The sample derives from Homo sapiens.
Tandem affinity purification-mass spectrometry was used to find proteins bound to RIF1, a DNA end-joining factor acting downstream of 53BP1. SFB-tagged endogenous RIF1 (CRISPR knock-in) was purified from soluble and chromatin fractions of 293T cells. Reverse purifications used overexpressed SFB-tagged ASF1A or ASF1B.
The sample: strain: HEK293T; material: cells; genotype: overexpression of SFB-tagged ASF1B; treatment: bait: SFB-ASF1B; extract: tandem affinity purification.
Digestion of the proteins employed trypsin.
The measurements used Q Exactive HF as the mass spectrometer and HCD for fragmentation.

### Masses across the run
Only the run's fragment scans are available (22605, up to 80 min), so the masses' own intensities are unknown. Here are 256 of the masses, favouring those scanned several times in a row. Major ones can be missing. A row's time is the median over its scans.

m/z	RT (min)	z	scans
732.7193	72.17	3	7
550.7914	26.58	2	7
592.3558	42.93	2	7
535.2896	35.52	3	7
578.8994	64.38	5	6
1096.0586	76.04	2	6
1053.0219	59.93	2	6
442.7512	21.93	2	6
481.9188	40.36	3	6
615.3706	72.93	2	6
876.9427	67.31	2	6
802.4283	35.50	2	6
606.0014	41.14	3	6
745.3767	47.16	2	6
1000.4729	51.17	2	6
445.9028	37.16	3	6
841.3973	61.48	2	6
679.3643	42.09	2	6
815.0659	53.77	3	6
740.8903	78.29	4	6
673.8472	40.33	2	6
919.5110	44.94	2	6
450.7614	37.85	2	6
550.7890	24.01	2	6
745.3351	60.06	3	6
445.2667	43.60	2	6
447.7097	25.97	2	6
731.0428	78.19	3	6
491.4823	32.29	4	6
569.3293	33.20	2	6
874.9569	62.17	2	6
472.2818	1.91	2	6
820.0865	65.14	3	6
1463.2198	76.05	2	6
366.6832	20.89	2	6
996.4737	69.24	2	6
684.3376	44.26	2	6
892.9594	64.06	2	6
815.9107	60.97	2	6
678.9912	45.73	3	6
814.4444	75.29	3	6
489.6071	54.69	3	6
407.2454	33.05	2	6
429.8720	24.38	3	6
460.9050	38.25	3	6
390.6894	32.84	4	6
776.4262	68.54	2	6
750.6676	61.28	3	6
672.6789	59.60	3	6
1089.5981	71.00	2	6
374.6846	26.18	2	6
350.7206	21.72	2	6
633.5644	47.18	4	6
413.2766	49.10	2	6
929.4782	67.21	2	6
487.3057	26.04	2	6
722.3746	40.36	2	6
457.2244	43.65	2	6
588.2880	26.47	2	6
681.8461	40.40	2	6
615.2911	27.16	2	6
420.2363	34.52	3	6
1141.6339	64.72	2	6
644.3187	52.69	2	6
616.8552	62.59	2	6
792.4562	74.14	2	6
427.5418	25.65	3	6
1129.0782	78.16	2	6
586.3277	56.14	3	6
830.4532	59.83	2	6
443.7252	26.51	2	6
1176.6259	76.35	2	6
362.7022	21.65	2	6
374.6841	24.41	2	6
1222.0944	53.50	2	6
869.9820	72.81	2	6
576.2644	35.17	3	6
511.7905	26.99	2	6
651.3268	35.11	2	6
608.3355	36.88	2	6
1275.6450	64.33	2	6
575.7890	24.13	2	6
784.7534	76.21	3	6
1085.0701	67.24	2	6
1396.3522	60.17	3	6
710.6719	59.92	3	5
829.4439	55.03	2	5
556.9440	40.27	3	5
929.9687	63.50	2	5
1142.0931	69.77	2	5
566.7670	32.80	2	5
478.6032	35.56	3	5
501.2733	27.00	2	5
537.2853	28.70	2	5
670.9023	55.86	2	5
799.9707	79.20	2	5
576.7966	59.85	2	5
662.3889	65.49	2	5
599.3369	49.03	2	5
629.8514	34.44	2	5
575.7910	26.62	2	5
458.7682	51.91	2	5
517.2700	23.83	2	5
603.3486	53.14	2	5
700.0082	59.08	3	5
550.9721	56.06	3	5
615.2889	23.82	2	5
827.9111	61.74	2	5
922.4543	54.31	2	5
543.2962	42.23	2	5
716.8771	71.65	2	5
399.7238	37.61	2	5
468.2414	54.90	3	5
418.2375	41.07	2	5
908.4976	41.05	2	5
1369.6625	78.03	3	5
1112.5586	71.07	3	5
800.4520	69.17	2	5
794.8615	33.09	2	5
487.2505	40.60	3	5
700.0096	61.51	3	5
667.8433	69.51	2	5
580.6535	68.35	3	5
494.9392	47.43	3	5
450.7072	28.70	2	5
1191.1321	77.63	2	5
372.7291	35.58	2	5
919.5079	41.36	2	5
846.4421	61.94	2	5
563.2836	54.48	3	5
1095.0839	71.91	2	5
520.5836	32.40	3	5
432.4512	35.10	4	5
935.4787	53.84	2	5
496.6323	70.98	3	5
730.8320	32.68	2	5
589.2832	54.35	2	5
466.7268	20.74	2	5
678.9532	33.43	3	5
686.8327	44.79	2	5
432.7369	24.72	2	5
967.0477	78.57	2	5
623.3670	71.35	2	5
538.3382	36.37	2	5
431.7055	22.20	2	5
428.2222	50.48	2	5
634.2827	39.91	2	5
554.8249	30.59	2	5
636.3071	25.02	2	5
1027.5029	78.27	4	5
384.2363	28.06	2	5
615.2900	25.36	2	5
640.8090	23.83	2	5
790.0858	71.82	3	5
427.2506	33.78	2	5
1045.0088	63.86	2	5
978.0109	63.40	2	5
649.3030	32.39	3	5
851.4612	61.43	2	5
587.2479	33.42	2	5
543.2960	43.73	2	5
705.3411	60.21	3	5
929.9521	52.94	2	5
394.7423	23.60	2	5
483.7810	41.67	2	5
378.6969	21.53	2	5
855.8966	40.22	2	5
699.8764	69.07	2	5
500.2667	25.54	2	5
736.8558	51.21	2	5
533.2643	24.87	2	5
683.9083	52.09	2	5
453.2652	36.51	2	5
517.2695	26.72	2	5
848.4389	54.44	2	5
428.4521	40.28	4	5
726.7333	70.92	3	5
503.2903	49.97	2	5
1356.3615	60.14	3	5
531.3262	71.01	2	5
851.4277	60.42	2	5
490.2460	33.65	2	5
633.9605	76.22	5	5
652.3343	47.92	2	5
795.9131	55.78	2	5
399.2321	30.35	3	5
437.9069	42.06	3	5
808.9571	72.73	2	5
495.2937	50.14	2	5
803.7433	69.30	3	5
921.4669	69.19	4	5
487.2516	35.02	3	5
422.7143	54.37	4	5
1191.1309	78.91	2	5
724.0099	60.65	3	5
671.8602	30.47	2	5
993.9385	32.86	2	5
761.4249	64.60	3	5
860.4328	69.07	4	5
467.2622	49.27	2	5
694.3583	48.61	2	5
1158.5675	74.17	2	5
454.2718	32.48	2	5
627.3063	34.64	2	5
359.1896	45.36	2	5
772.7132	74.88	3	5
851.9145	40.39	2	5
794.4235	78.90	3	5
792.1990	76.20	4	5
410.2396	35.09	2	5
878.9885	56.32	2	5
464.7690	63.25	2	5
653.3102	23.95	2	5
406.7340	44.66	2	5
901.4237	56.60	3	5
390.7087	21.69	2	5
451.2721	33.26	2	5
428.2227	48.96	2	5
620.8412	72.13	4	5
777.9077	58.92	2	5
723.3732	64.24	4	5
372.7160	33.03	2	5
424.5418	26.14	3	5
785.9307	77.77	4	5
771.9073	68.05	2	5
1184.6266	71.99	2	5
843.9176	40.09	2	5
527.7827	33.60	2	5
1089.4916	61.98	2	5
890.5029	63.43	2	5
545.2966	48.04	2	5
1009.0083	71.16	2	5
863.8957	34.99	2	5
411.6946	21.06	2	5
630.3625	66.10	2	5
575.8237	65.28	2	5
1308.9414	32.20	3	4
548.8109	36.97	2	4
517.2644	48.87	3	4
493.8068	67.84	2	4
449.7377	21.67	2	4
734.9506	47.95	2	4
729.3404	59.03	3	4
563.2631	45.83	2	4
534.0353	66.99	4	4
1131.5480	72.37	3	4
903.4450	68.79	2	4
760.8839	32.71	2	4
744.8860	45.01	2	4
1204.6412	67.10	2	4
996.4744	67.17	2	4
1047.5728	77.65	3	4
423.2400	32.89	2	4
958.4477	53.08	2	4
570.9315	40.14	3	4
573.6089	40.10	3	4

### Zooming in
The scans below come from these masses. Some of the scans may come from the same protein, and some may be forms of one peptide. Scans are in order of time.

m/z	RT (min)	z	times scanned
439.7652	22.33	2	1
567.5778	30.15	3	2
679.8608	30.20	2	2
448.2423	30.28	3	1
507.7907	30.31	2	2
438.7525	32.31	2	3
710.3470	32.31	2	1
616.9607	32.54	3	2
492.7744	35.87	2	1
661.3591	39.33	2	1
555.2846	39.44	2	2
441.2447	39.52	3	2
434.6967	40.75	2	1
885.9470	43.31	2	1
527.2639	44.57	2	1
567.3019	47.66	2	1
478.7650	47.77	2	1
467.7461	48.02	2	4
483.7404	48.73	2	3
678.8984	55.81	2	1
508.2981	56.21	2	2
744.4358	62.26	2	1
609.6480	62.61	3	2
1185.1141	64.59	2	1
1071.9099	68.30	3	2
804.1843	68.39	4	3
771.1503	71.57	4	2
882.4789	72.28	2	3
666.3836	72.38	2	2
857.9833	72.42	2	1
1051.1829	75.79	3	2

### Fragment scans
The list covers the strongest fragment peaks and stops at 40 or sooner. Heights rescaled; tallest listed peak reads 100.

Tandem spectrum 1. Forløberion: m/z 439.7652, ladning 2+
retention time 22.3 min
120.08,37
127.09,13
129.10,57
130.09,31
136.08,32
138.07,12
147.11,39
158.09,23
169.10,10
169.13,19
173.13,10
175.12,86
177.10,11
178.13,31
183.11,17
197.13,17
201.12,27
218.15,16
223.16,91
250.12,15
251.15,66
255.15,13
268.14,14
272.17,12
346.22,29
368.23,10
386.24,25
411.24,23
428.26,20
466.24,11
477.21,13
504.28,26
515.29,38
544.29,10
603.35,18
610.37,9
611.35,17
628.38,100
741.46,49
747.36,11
Assignments:
628.38	y6
223.16	a2
175.12	y1
251.15	b2
741.46	y7
515.29	y5
346.22	b3-H2O
201.12	int(LS)
158.09	y1-NH3
411.24	y4-NH3
428.26	y4
169.13	int(PV-CO)
197.13	int(PV)
183.11	int(LS-H2O)
611.35	y6-NH3
173.13	int(LS-CO)
610.37	y6-H2O
Putative IDs:
1) HLLSPVGR (confident)

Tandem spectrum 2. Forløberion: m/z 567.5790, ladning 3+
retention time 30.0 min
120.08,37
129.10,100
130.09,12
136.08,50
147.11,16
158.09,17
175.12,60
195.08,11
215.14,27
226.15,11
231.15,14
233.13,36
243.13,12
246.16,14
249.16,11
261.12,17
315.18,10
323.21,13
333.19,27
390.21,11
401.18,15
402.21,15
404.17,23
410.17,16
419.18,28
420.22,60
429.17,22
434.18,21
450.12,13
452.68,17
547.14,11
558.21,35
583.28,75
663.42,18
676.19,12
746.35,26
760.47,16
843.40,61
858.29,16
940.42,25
Assignments:
583.28	y5
843.40	y7
175.12	y1
420.22	y4
136.08	imm. Y
120.08	imm. F
233.13	int(PY-CO)
558.21	b4
333.19	y3
746.35	y6
940.42	y8-NH3
429.17	b3
261.12	int(PY)
158.09	y1-NH3
402.21	y4-H2O
401.18	a3
246.16	y2
315.18	y3-H2O
Putative IDs:
1) KFEEEGNPYYSSAR + an aluminium ion in place of three protons (+23.958 Da) (site open) (fairly confident)

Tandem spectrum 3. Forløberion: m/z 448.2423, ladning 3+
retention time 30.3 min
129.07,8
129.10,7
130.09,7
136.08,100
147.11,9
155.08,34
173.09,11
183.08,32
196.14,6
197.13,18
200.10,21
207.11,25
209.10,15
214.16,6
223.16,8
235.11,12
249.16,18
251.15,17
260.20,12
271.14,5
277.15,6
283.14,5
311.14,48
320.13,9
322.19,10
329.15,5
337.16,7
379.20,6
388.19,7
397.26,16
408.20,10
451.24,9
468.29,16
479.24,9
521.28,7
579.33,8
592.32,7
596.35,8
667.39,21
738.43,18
Assignments:
136.08	imm. Y
311.14	b3-H2O
183.08	b2-H2O
207.11	int(YA-CO)
200.10	int(AQ)
667.39	y6
738.43	y7
249.16	int(LY-CO)
251.15	int(HL)
397.26	y3
468.29	y4
209.10	int(AH)
260.20	y2
235.11	int(YA)
173.09	a2
322.19	int(AHL)
408.20	int(AQAH)
147.11	y1
579.33	y5-NH3
223.16	int(HL-CO)
596.35	y5
129.10	y1-H2O
130.09	y1-NH3
337.16	int(QAH)
277.15	int(LY)
329.15	b3
271.14	int(AAQ)
Putative IDs:
1) EAQLYAAQAHLK (confident)

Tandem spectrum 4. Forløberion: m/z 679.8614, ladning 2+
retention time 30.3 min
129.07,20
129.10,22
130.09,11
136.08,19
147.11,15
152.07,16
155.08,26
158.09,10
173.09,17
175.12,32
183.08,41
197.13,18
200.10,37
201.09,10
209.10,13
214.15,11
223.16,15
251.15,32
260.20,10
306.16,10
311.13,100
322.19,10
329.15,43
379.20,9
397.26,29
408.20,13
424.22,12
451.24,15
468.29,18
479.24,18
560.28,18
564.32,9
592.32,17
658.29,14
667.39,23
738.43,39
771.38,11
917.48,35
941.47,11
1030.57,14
Assignments: none
Putative IDs: unknown

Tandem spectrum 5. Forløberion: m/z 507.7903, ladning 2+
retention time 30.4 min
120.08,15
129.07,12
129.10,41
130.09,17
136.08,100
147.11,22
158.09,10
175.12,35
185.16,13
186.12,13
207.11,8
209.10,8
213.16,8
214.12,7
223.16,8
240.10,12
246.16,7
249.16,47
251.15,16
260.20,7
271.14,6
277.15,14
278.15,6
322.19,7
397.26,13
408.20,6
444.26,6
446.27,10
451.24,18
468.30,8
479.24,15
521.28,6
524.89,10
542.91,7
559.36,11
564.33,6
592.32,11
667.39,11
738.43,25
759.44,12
Relative to scan 3, the neutral mass is about 328.14 Da lighter. Recurring here: that scan's y1, y2, y3, y4, y6 and y7.
Assignments:
136.08	imm. Y
249.16	a2
129.10	y1-H2O
738.43	y7
147.11	y1
130.09	y1-NH3
251.15	int(HL)
277.15	b2
397.26	y3
667.39	y6
223.16	int(HL-CO)
468.30	y4
209.10	int(AH)
260.20	y2
322.19	int(AHL)
408.20	int(AQAH)
271.14	int(AAQ)
Putative IDs:
1) LYAAQAHLK (confident)

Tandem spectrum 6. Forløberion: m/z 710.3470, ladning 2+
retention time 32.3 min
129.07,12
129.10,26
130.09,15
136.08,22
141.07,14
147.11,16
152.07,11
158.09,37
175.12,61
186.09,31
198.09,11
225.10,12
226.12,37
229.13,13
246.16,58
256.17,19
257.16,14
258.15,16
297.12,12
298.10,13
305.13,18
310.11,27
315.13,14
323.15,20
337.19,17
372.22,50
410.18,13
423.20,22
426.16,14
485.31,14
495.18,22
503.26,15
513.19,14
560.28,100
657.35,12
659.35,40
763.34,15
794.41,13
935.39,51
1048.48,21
Assignments:
935.39	b9
372.22	y3
310.11	int(HGD)
129.10	y1-H2O
423.20	int(LHGD)
495.18	b5-H2O
1048.48	b10
147.11	y1
258.15	y2-NH3
130.09	y1-NH3
763.34	b7
315.13	int(DAQ)
426.16	b4
513.19	b5
485.31	y4
794.41	y7
298.10	b3
657.35	y6
Putative IDs:
1) [Gln->pyro-Glu]-QDAQSLHGDIPQK (confident)

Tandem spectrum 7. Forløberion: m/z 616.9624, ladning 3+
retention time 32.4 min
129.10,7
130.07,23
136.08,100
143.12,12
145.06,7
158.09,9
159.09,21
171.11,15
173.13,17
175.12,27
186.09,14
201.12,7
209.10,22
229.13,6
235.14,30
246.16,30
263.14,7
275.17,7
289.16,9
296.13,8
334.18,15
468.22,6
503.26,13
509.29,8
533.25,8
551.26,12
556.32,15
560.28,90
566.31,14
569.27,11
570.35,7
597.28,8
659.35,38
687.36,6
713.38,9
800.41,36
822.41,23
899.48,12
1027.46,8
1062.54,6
Assignments: none
Putative IDs: no reliable match

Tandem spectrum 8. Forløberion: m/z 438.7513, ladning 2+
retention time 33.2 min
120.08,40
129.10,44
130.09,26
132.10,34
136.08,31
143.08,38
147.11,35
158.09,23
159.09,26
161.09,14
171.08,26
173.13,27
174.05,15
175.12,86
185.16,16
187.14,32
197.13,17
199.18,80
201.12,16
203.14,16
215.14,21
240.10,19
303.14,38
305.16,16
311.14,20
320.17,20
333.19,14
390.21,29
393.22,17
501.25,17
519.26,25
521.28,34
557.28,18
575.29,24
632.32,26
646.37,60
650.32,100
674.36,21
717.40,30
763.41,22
Assignments:
650.32	y5
175.12	y1
199.18	a2
120.08	imm. F
521.28	y4
158.09	y1-NH3
763.41	y6
393.22	y3
305.16	y2-NH3
Putative IDs:
1) LIEQAFR (fairly confident)

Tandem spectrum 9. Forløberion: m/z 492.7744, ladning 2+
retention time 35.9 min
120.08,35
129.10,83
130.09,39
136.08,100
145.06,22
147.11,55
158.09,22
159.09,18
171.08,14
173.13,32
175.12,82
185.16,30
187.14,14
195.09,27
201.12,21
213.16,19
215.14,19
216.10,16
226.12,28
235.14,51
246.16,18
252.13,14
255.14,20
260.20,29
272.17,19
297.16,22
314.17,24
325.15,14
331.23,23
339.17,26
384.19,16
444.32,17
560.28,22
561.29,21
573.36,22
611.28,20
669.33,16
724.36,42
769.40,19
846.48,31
Assignments:
129.10	y1-H2O
147.11	y1
130.09	y1-NH3
260.20	y2
331.23	y3
145.06	b2
573.36	y5
444.32	y4
Putative IDs:
1) SGN[Ammonia-loss]VAELALK (leaning)

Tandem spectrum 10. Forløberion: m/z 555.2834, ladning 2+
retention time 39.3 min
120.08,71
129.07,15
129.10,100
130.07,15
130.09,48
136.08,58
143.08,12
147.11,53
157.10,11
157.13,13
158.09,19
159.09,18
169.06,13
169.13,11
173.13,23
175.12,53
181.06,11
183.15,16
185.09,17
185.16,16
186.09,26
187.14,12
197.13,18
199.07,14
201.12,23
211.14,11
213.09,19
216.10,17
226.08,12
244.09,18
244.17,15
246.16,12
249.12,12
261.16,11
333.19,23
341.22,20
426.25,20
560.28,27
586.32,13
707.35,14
Assignments:
129.10	y1-H2O
136.08	imm. Y
147.11	y1
130.09	y1-NH3
333.19	y2
159.09	imm. W
244.09	b2
216.10	a2
226.08	b2-H2O
Putative IDs:
1) ENYEKLWK (fairly confident)

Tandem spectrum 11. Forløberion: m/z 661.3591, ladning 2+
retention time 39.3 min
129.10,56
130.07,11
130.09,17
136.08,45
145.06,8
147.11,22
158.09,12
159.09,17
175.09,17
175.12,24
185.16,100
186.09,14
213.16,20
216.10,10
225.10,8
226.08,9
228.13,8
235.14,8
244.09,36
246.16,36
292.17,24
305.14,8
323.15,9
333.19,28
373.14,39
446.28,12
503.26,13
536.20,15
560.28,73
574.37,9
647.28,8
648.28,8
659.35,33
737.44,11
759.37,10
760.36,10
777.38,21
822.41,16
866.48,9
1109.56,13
Assignments:
185.16	a2
129.10	y1-H2O
136.08	imm. Y
373.14	int(NEE)
333.19	y2
147.11	y1
213.16	b2
130.09	y1-NH3
159.09	imm. W
536.20	int(NEEY)
1109.56	y8
446.28	y3
737.44	y5
866.48	y6
574.37	y4
Putative IDs:
1) VINEEYKIWK (confident)

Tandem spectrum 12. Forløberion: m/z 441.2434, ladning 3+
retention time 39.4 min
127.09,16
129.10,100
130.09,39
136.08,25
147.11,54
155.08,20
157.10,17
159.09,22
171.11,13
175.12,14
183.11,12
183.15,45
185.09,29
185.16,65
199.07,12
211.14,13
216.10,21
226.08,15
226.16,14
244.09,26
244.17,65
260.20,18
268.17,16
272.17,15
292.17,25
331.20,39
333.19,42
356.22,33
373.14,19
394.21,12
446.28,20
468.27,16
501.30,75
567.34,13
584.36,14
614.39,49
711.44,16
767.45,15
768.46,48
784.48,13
Same neutral mass as scan 11, in a different charge state and at about the same time. Shared peaks include scan 11's y1, y2 and y3.
Assignments:
129.10	y1-H2O
185.16	a2
147.11	y1
333.19	y2
130.09	y1-NH3
136.08	imm. Y
159.09	imm. W
446.28	y3
373.14	int(NEE)
Putative IDs:
1) VINEEYKIWK (fairly confident)

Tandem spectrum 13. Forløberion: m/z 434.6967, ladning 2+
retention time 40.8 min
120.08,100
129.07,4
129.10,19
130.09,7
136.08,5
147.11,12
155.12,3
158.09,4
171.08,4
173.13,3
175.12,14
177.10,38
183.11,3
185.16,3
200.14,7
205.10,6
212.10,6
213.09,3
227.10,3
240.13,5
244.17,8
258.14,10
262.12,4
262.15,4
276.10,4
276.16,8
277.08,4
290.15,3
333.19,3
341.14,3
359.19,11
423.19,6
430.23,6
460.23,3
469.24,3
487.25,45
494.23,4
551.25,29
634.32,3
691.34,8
Assignments:
120.08	imm. F
487.25	y5-CH4SO
177.10	int(GF-CO)
551.25	y5
129.10	y1-H2O
147.11	y1
359.19	y3-CH4SO
258.14	y2-H2O
276.16	y2
691.34	y7-CH4SO
130.09	y1-NH3
423.19	y3
430.23	y4-CH4SO
205.10	int(GF)
276.10	int(GAM[Oxidation])
494.23	y4
171.08	b2
277.08	int(M[Oxidation]E)
129.07	int(GA)
262.12	int(GFG)
634.32	y6-CH4SO
290.15	a3
Putative IDs:
1) [Acetyl]-AGFGAM[Oxidation]EK (confident)

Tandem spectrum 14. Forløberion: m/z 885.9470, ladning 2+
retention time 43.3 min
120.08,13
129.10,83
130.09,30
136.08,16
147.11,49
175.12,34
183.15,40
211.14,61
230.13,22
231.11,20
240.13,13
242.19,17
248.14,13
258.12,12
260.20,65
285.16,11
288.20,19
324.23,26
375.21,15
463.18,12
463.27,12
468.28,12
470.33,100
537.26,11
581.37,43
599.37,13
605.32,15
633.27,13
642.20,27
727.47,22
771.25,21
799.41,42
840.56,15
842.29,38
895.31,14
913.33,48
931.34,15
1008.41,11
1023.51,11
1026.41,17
Assignments:
470.33	y4
129.10	y1-H2O
260.20	y2
211.14	int(PI)
147.11	y1
913.33	b9-H2O
581.37	y5-H2O
183.15	int(PI-CO)
842.29	b8-H2O
130.09	y1-NH3
324.23	int(PII)
727.47	y6
771.25	b7-H2O
242.19	y2-H2O
1026.41	b10-H2O
931.34	b9
840.56	y7
120.08	imm. F
248.14	a2
599.37	y5
258.12	b2-H2O
468.28	int(LKEP)
Putative IDs:
1) QFSSADEAALKEPIIK plus an aluminium ion in place of three protons (+23.958 Da), site not determined (tentative)

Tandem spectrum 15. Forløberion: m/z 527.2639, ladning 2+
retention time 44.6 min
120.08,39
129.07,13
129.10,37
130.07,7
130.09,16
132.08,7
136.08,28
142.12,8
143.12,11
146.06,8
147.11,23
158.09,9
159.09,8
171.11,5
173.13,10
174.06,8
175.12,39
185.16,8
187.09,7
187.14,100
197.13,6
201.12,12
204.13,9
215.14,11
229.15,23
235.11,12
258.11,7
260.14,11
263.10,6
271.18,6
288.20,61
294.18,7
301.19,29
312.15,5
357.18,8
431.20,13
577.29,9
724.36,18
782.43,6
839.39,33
Assignments:
187.14	a2
288.20	y2
175.12	y1
120.08	imm. F
839.39	y7
724.36	y6
235.11	int(FS)
215.14	b2
158.09	y1-NH3
577.29	y5
271.18	y2-NH3
263.10	int(DF)
197.13	b2-H2O
312.15	b3-H2O
Putative IDs:
1) TIDFSSDLR (confident)

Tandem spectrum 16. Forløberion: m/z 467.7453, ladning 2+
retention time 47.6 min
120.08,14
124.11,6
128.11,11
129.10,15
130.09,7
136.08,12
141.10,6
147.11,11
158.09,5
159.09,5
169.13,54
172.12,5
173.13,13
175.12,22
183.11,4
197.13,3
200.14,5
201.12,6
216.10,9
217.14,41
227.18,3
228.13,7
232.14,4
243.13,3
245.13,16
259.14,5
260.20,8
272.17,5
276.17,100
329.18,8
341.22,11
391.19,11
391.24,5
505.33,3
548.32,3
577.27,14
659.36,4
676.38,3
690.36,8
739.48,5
Assignments:
276.17	y2
217.14	a2
175.12	y1
245.13	b2
577.27	y4
391.19	y3
690.36	y5
158.09	y1-NH3
159.09	imm. W
259.14	y2-NH3
Putative IDs:
1) LMIWDTR (confident)

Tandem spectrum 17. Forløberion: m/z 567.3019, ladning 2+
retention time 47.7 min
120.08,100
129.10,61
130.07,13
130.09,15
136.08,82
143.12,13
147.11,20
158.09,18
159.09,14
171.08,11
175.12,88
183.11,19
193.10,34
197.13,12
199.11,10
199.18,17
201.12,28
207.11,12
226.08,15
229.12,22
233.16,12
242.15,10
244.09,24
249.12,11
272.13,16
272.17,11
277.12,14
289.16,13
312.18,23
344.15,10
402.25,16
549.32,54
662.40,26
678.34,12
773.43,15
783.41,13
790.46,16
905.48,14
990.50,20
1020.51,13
Assignments:
120.08	imm. F
175.12	y1
549.32	y4
201.12	a2
662.40	y5
244.09	int(DQ)
229.12	b2
158.09	y1-NH3
272.13	y2-NH3
402.25	y3
790.46	y6
773.43	y6-NH3
905.48	y7
1020.51	y8
289.16	y2
242.15	int(QI)
344.15	b3
Putative IDs:
1) LDDQIFLNR (confident)

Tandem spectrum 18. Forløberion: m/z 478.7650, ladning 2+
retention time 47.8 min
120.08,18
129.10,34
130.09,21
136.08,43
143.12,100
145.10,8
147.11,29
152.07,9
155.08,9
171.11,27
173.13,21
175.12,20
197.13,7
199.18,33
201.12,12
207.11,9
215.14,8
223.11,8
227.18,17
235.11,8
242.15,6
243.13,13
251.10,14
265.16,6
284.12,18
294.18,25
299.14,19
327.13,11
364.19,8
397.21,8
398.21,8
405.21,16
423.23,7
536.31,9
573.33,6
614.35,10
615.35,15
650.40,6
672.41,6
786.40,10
Assignments: none
Putative IDs: no confident match

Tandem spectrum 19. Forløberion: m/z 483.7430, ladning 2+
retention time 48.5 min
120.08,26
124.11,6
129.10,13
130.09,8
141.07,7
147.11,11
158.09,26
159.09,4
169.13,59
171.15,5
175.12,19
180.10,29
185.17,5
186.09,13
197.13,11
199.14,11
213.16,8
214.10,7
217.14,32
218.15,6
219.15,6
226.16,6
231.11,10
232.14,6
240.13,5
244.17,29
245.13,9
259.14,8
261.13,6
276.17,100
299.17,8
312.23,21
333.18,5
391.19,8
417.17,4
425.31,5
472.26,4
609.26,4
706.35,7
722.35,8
Relative to scan 16, the neutral mass is about 32.00 Da heavier. The peaks in common include that scan's b2, y1, y2 and y3. Moved by the same mass: scan 16's y4 to 609.26, y5 to 722.35.
Assignments:
276.17	y2
217.14	a2
158.09	y1-NH3
175.12	y1
245.13	b2
722.35	y5
391.19	y3
259.14	y2-NH3
609.26	y4
159.09	imm. W
Putative IDs:
1) LMIW[Dioxidation]DTR (fairly confident)

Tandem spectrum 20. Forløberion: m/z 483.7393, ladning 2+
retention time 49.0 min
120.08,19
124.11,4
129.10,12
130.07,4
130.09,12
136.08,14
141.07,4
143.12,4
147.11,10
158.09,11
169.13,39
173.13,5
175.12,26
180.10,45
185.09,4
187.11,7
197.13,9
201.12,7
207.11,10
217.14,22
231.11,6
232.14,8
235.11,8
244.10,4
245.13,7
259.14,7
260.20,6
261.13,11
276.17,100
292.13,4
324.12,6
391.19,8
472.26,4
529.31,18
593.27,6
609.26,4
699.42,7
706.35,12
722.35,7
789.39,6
Against scan 16, the neutral mass is about 31.99 Da heavier. The peaks in common include that scan's y1, y2 and y3.
Assignments:
276.17	y2
175.12	y1
706.35	y5
158.09	y1-NH3
261.13	b2
197.13	b2-CH4SO
391.19	y3
259.14	y2-NH3
593.27	y4
789.39	y6-CH4SO
Putative IDs:
1) LM[Oxidation]IW[Oxidation]DTR (fairly confident)

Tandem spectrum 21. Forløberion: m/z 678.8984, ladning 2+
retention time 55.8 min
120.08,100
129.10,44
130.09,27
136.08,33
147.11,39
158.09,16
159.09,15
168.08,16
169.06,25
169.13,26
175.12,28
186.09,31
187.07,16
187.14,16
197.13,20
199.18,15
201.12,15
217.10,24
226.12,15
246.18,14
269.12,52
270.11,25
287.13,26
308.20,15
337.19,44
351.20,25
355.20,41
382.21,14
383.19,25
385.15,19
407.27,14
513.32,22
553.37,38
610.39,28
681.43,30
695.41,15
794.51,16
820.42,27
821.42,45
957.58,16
Assignments: none
Putative IDs: no confident match

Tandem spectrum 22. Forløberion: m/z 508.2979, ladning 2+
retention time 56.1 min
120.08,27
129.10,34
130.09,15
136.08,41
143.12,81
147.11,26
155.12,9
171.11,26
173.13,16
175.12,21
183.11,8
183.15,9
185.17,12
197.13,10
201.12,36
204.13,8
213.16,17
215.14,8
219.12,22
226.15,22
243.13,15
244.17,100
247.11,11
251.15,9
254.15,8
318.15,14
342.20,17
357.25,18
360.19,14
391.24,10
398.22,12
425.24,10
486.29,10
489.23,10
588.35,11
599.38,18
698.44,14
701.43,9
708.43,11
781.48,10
Assignments:
244.17	y2
143.12	a2
129.10	y1-H2O
147.11	y1
171.11	b2
219.12	int(M[Oxidation]V-CO)
226.15	y2-H2O
599.38	y5
357.25	y3
213.16	int(VL)
342.20	int(VLE)
243.13	int(LE)
130.09	y1-NH3
360.19	int(LM[Oxidation]V)
698.44	y6
318.15	b3
185.17	int(VL-CO)
247.11	int(M[Oxidation]V)
708.43	b7-CH4SO
781.48	y7-CH4SO
486.29	y4
254.15	b3-CH4SO
215.14	int(LE-CO)
Putative IDs:
1) GLM[Oxidation]VLELPK (confident)

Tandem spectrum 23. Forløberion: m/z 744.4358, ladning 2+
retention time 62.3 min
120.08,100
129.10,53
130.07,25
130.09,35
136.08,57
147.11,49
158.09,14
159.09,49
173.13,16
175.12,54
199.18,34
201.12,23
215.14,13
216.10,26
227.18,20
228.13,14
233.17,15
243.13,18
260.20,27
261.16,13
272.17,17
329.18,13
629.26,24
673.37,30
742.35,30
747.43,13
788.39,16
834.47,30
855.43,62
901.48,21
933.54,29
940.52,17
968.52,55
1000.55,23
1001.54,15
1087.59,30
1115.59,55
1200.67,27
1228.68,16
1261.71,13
Assignments:
120.08	imm. F
855.43	b7
1115.59	b9
968.52	b8
129.10	y1-H2O
147.11	y1
130.09	y1-NH3
1087.59	a9
742.35	b6
260.20	y2
1200.67	a10
629.26	b5
940.52	a8
1228.68	b10
Putative IDs:
1) RDNNELLLFILK (confident)

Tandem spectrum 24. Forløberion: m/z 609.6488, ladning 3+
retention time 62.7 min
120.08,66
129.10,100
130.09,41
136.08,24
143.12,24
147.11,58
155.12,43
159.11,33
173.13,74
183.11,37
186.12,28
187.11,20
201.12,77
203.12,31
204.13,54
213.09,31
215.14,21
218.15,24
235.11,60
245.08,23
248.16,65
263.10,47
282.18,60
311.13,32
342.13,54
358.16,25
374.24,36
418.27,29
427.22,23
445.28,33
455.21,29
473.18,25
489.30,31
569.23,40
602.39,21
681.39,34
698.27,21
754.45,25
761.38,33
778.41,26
Assignments:
129.10	y1-H2O
201.12	b2
173.13	a2
248.16	y2
282.18	b3-H2O
147.11	y1
130.09	y1-NH3
183.11	b2-H2O
698.27	b7
Putative IDs:
1) ISVMGGEQAANVLATITK and an aluminium ion in place of three protons (+23.958 Da), position not fixed by the fragments (tentative)

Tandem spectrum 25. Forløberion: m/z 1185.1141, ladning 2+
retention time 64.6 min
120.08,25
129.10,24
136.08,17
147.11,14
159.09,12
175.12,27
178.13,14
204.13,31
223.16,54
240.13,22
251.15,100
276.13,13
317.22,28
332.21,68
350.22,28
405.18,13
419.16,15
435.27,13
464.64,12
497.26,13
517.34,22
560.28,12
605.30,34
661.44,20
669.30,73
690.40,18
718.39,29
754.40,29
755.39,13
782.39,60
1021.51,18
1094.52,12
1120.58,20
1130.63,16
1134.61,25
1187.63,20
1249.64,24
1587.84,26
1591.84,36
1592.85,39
Assignments:
251.15	b2
669.30	b6
332.21	b3-H2O
782.39	b7
223.16	a2
605.30	b6-CH4SO
204.13	y2
718.39	b7-CH4SO
317.22	y3
350.22	b3
1587.84	y16
1134.61	y11
120.08	imm. F
129.10	y1-H2O
1249.64	y12
517.34	y5
240.13	int(PAA)
1120.58	b11
1021.51	b10
419.16	int(VM[Oxidation]GD)
147.11	y1
497.26	b4
276.13	int(FQ)
405.18	int(FQE)
Putative IDs:
1) HLVM[Oxidation]GDIPAAVN[Deamidated]AFQEAASLLGK (fairly confident)

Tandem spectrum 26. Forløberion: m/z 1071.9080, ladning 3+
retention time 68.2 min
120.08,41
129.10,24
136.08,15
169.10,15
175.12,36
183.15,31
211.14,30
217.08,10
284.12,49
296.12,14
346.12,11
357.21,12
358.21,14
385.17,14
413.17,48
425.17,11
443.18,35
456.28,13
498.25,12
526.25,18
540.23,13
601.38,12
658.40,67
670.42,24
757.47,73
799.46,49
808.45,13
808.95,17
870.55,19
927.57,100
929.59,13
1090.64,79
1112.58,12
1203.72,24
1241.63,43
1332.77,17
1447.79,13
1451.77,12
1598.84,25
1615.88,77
Assignments:
927.57	y9
1090.64	y10
1615.88	y15
757.47	y7
658.40	y6
799.46	b7
284.12	int(PAD)
413.17	int(PADE)
1241.63	b11
120.08	imm. F
175.12	y1
443.18	int(EPSE)
183.15	int(PL-CO)
211.14	int(PL)
1598.84	b14
670.42	b6
1203.72	y11
870.55	y8
526.25	int(PADEL)
808.95	y15++ 13C
1332.77	y12
136.08	imm. Y
169.10	int(PA)
358.21	int(PLF)
456.28	b4
1447.79	y13
808.45	y15++
540.23	int(PSEEP)
357.21	b3
601.38	y5
1451.77	b13
1112.58	b10
346.12	int(SEE)
217.08	int(SE)
Putative IDs:
1) KLDVTIEPSEEPLFPADELYGIVGANLKR (confident)

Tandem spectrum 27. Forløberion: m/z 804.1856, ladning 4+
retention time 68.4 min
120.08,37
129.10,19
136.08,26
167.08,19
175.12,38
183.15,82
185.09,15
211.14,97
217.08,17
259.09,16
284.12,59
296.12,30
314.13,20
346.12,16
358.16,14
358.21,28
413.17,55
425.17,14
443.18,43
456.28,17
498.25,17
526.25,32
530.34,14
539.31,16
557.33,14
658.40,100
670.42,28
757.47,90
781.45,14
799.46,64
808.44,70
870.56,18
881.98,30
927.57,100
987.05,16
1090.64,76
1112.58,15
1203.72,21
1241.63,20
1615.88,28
The same neutral mass as scan 26, at another charge and at about the same time. Shared peaks include that scan's y6, y7, y8, y9, y10, y11, y15 and y15++.
Assignments:
658.40	y6
927.57	y9
211.14	int(PL)
757.47	y7
183.15	int(PL-CO)
1090.64	y10
808.44	y15++
799.46	b7
284.12	int(PAD)
413.17	int(PADE)
443.18	int(EPSE)
175.12	y1
120.08	imm. F
526.25	int(PADEL)
296.12	int(EPS-H2O)
881.98	y16++
1615.88	y15
670.42	b6
358.21	int(PLF)
136.08	imm. Y
1203.72	y11
1241.63	b11
314.13	int(EPS)
167.08	int(PS-H2O)
870.56	y8
456.28	b4
217.08	int(SE)
346.12	int(SEE)
259.09	int(EE)
987.05	y18++
539.31	b5-H2O
185.09	int(PS)
1112.58	b10
781.45	b7-H2O
358.16	int(DEL)
530.34	y4
557.33	b5
Putative IDs:
1) KLDVTIEPSEEPLFPADELYGIVGANLKR (confident)

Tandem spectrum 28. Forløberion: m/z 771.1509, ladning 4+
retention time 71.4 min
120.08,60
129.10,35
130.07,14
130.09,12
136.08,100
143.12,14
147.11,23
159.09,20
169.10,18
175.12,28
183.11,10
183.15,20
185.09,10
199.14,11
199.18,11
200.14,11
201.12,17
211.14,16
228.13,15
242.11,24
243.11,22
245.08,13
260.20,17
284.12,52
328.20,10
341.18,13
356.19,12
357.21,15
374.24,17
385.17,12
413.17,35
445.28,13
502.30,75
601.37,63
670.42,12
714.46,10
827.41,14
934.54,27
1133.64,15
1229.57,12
Assignments:
136.08	imm. Y
502.30	y5
601.37	y6
120.08	imm. F
284.12	int(PAD)
129.10	y1-H2O
413.17	int(PADE)
934.54	y9
147.11	y1
243.11	int(GAN)
183.15	int(PL-CO)
169.10	int(PA)
201.12	int(VT)
374.24	y3
260.20	y2
211.14	int(PL)
228.13	int(NL)
357.21	b3
445.28	y4
245.08	int(DE)
130.09	y1-NH3
356.19	int(GANL)
670.42	b6
200.14	int(NL-CO)
185.09	int(PS)
183.11	int(VT-H2O)
Putative IDs:
1) KLDVTIEPSEEPLFPADELYGIVGANLK, carrying an aluminium ion in place of three protons (+23.958 Da) at an undetermined site (tentative)

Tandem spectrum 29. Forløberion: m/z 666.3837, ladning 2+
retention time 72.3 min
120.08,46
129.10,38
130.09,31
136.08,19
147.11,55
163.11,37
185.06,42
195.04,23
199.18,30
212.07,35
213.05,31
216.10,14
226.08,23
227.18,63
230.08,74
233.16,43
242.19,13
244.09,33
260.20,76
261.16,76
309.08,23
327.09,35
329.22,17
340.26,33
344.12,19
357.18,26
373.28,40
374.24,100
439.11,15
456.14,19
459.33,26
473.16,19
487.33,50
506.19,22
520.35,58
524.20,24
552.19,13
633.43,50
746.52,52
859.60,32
Relative to scan 23, this peptide measures about 156.10 Da lighter. The peaks in common include that scan's y1 and y2. Shifted by that mass: scan 23's b5 to 473.16 (b4 here).
Assignments:
374.24	int(LLF)
261.16	int(LF)
260.20	y2
230.08	b2
227.18	int(LL)
520.35	y4
147.11	y1
746.52	y6
487.33	int(LLLF)
633.43	y5
120.08	imm. F
233.16	int(LF-CO)
373.28	y3
129.10	y1-H2O
327.09	b3-NH3
212.07	b2-H2O
244.09	int(NE)
340.26	int(LLL)
859.60	y7
213.05	b2-NH3
130.09	y1-NH3
199.18	int(LL-CO)
357.18	int(NEL)
226.08	int(NE-H2O)
473.16	b4
456.14	b4-NH3
344.12	b3
216.10	int(NE-CO)
242.19	y2-H2O
Putative IDs:
1) DNNELLLFILK (confident)

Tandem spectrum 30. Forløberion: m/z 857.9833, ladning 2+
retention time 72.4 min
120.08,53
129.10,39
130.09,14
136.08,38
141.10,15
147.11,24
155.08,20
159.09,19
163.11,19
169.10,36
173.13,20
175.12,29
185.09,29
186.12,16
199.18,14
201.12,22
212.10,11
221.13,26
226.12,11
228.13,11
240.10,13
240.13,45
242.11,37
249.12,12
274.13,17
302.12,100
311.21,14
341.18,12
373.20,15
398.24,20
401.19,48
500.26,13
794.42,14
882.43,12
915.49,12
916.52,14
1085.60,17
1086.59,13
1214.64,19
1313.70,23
Assignments:
120.08	imm. F
240.13	b3
129.10	y1-H2O
169.10	b2
147.11	y1
141.10	a2
130.09	y1-NH3
Putative IDs:
1) PAAVNAFQEAASLLGKK (doubtful)

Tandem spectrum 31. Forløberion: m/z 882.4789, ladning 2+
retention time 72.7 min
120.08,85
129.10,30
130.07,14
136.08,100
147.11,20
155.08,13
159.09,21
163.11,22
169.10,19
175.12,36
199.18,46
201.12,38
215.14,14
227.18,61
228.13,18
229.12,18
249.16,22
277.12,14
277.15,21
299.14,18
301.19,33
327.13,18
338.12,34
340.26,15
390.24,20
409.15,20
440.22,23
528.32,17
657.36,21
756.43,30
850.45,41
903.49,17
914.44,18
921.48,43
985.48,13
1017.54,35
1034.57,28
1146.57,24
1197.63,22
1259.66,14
Assignments:
136.08	imm. Y
120.08	imm. F
227.18	b2
199.18	a2
921.48	y9-CH4SO
850.45	y8-CH4SO
175.12	y1
1034.57	y10-CH4SO
440.22	int(LYY)
1197.63	y11-CH4SO
390.24	int(LLY)
914.44	y8
340.26	b3
985.48	y9
Putative IDs:
1) ILLYYIAGSLSTM[Oxidation]FR (fairly confident)

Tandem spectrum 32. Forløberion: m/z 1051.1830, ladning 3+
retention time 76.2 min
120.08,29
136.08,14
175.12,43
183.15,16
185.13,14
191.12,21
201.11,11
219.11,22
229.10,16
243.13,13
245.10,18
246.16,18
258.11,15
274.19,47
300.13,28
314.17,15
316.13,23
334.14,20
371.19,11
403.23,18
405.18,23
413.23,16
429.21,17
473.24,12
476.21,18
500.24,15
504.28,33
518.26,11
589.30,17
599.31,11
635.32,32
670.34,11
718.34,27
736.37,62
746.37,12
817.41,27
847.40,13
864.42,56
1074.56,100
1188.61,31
Assignments:
1074.56	y9
736.37	y6
864.42	y7
274.19	y2
175.12	y1
504.28	y4
635.32	y5
1188.61	y10
120.08	imm. F
817.41	b8
718.34	b7
405.18	b4
219.11	b2
191.12	a2
334.14	int(FAD)
476.21	b5
403.23	y3
589.30	b6
229.10	int(PM)
314.17	int(ALE)
258.11	int(ADA)
185.13	int(AL)
847.40	y7-NH3
243.13	int(LE)
201.11	b2-H2O
371.19	int(ADAL)
Putative IDs:
1) AFADALEVIPMALSENSGM[Oxidation]NPIQTMTEVR (tentative)
2) AFADALEVIPM[Oxidation]ALSENSGMNPIQTMTEVR (tentative)
Localization is not certain.

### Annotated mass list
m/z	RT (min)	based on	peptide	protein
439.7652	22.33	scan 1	HLLSPVGR	SMPD4
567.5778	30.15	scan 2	KFEEEGNPYYSSAR plus an aluminium ion in place of three protons (+23.958 Da), site not determined	MCCC2
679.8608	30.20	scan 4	no label	-
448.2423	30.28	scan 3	EAQLYAAQAHLK	NASP
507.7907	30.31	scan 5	LYAAQAHLK	NASP
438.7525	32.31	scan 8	LIEQAFR	FOXK2 (or a close relative)
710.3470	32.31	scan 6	[Gln->pyro-Glu]-QDAQSLHGDIPQK	DDX21
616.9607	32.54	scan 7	no label	-
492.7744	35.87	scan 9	SGN[Ammonia-loss]VAELALK (uncertain)	NASP, if the peptide is right
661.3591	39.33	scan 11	VINEEYKIWK	RBBP7 (or a close relative)
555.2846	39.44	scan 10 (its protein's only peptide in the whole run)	ENYEKLWK	MXRA5 (rests on one peptide)
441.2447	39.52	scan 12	VINEEYKIWK	RBBP7 (or a close relative)
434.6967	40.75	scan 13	[Acetyl]-AGFGAM[Oxidation]EK	HAT1
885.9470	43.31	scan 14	QFSSADEAALKEPIIK with an aluminium ion in place of three protons (+23.958 Da) (unlocalised) (only a guess)	MCCC2, if the peptide is right
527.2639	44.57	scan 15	TIDFSSDLR	LATS1
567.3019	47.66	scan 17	LDDQIFLNR	RPTOR
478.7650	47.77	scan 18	no label	-
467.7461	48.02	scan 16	LMIWDTR	RBBP7 (or a close relative)
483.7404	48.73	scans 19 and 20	LM[Oxidation]IW[Oxidation]DTR	RBBP7 (or a close relative)
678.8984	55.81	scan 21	no label	-
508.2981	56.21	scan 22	GLM[Oxidation]VLELPK	NUP88
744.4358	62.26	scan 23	RDNNELLLFILK	MCM2
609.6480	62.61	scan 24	ISVMGGEQAANVLATITK, carrying an aluminium ion in place of three protons (+23.958 Da) at an undetermined site (only a guess)	MCCC2, if the peptide is right
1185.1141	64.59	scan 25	HLVM[Oxidation]GDIPAAVN[Deamidated]AFQEAASLLGK	NASP
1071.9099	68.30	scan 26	KLDVTIEPSEEPLFPADELYGIVGANLKR	MCCC2
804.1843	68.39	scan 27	KLDVTIEPSEEPLFPADELYGIVGANLKR	MCCC2
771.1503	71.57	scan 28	KLDVTIEPSEEPLFPADELYGIVGANLK and an aluminium ion in place of three protons (+23.958 Da), position not fixed by the fragments (only a guess)	MCCC2, if the peptide is right
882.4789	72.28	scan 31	ILLYYIAGSLSTM[Oxidation]FR	HAT1
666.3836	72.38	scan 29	DNNELLLFILK	MCM2
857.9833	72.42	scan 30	PAAVNAFQEAASLLGKK (only a guess)	NASP, if the peptide is right
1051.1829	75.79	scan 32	AFADALEVIPMALSENSGM[Oxidation]NPIQTMTEVR (site uncertain)	CCT5

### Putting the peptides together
- Scans 2, 26 and 27: 2 peptides of Methylcrotonoyl-CoA carboxylase beta chain, mitochondrial (MCCC2, Q9HCC0). These scans cover residues 299-327 and 512-525 of its 563 residues. Scans 14, 24 and 28 may belong here too.
- Scans 3, 5 and 25: 3 peptides of Nuclear autoantigenic sperm protein (NASP, P49321). These scans cover residues 53-75 and 536-547 of its 788 residues. Scans 9 and 30 may belong here too.
- Scans 11, 12, 16, 19 and 20: 2 peptides of Histone-binding protein RBBP7 (RBBP7, Q16576). These scans cover residues 15-24 and 251-257 of its 425 residues. Each could also come from a close relative.
- Scans 13 and 31: 2 peptides of Histone acetyltransferase type B catalytic subunit (HAT1, O14929). These scans cover residues 2-9 and 74-88 of its 419 residues.
- Scans 23 and 29: 2 peptides of DNA replication licensing factor MCM2 (MCM2, P49736). These scans cover residues 826-837 of its 904 residues.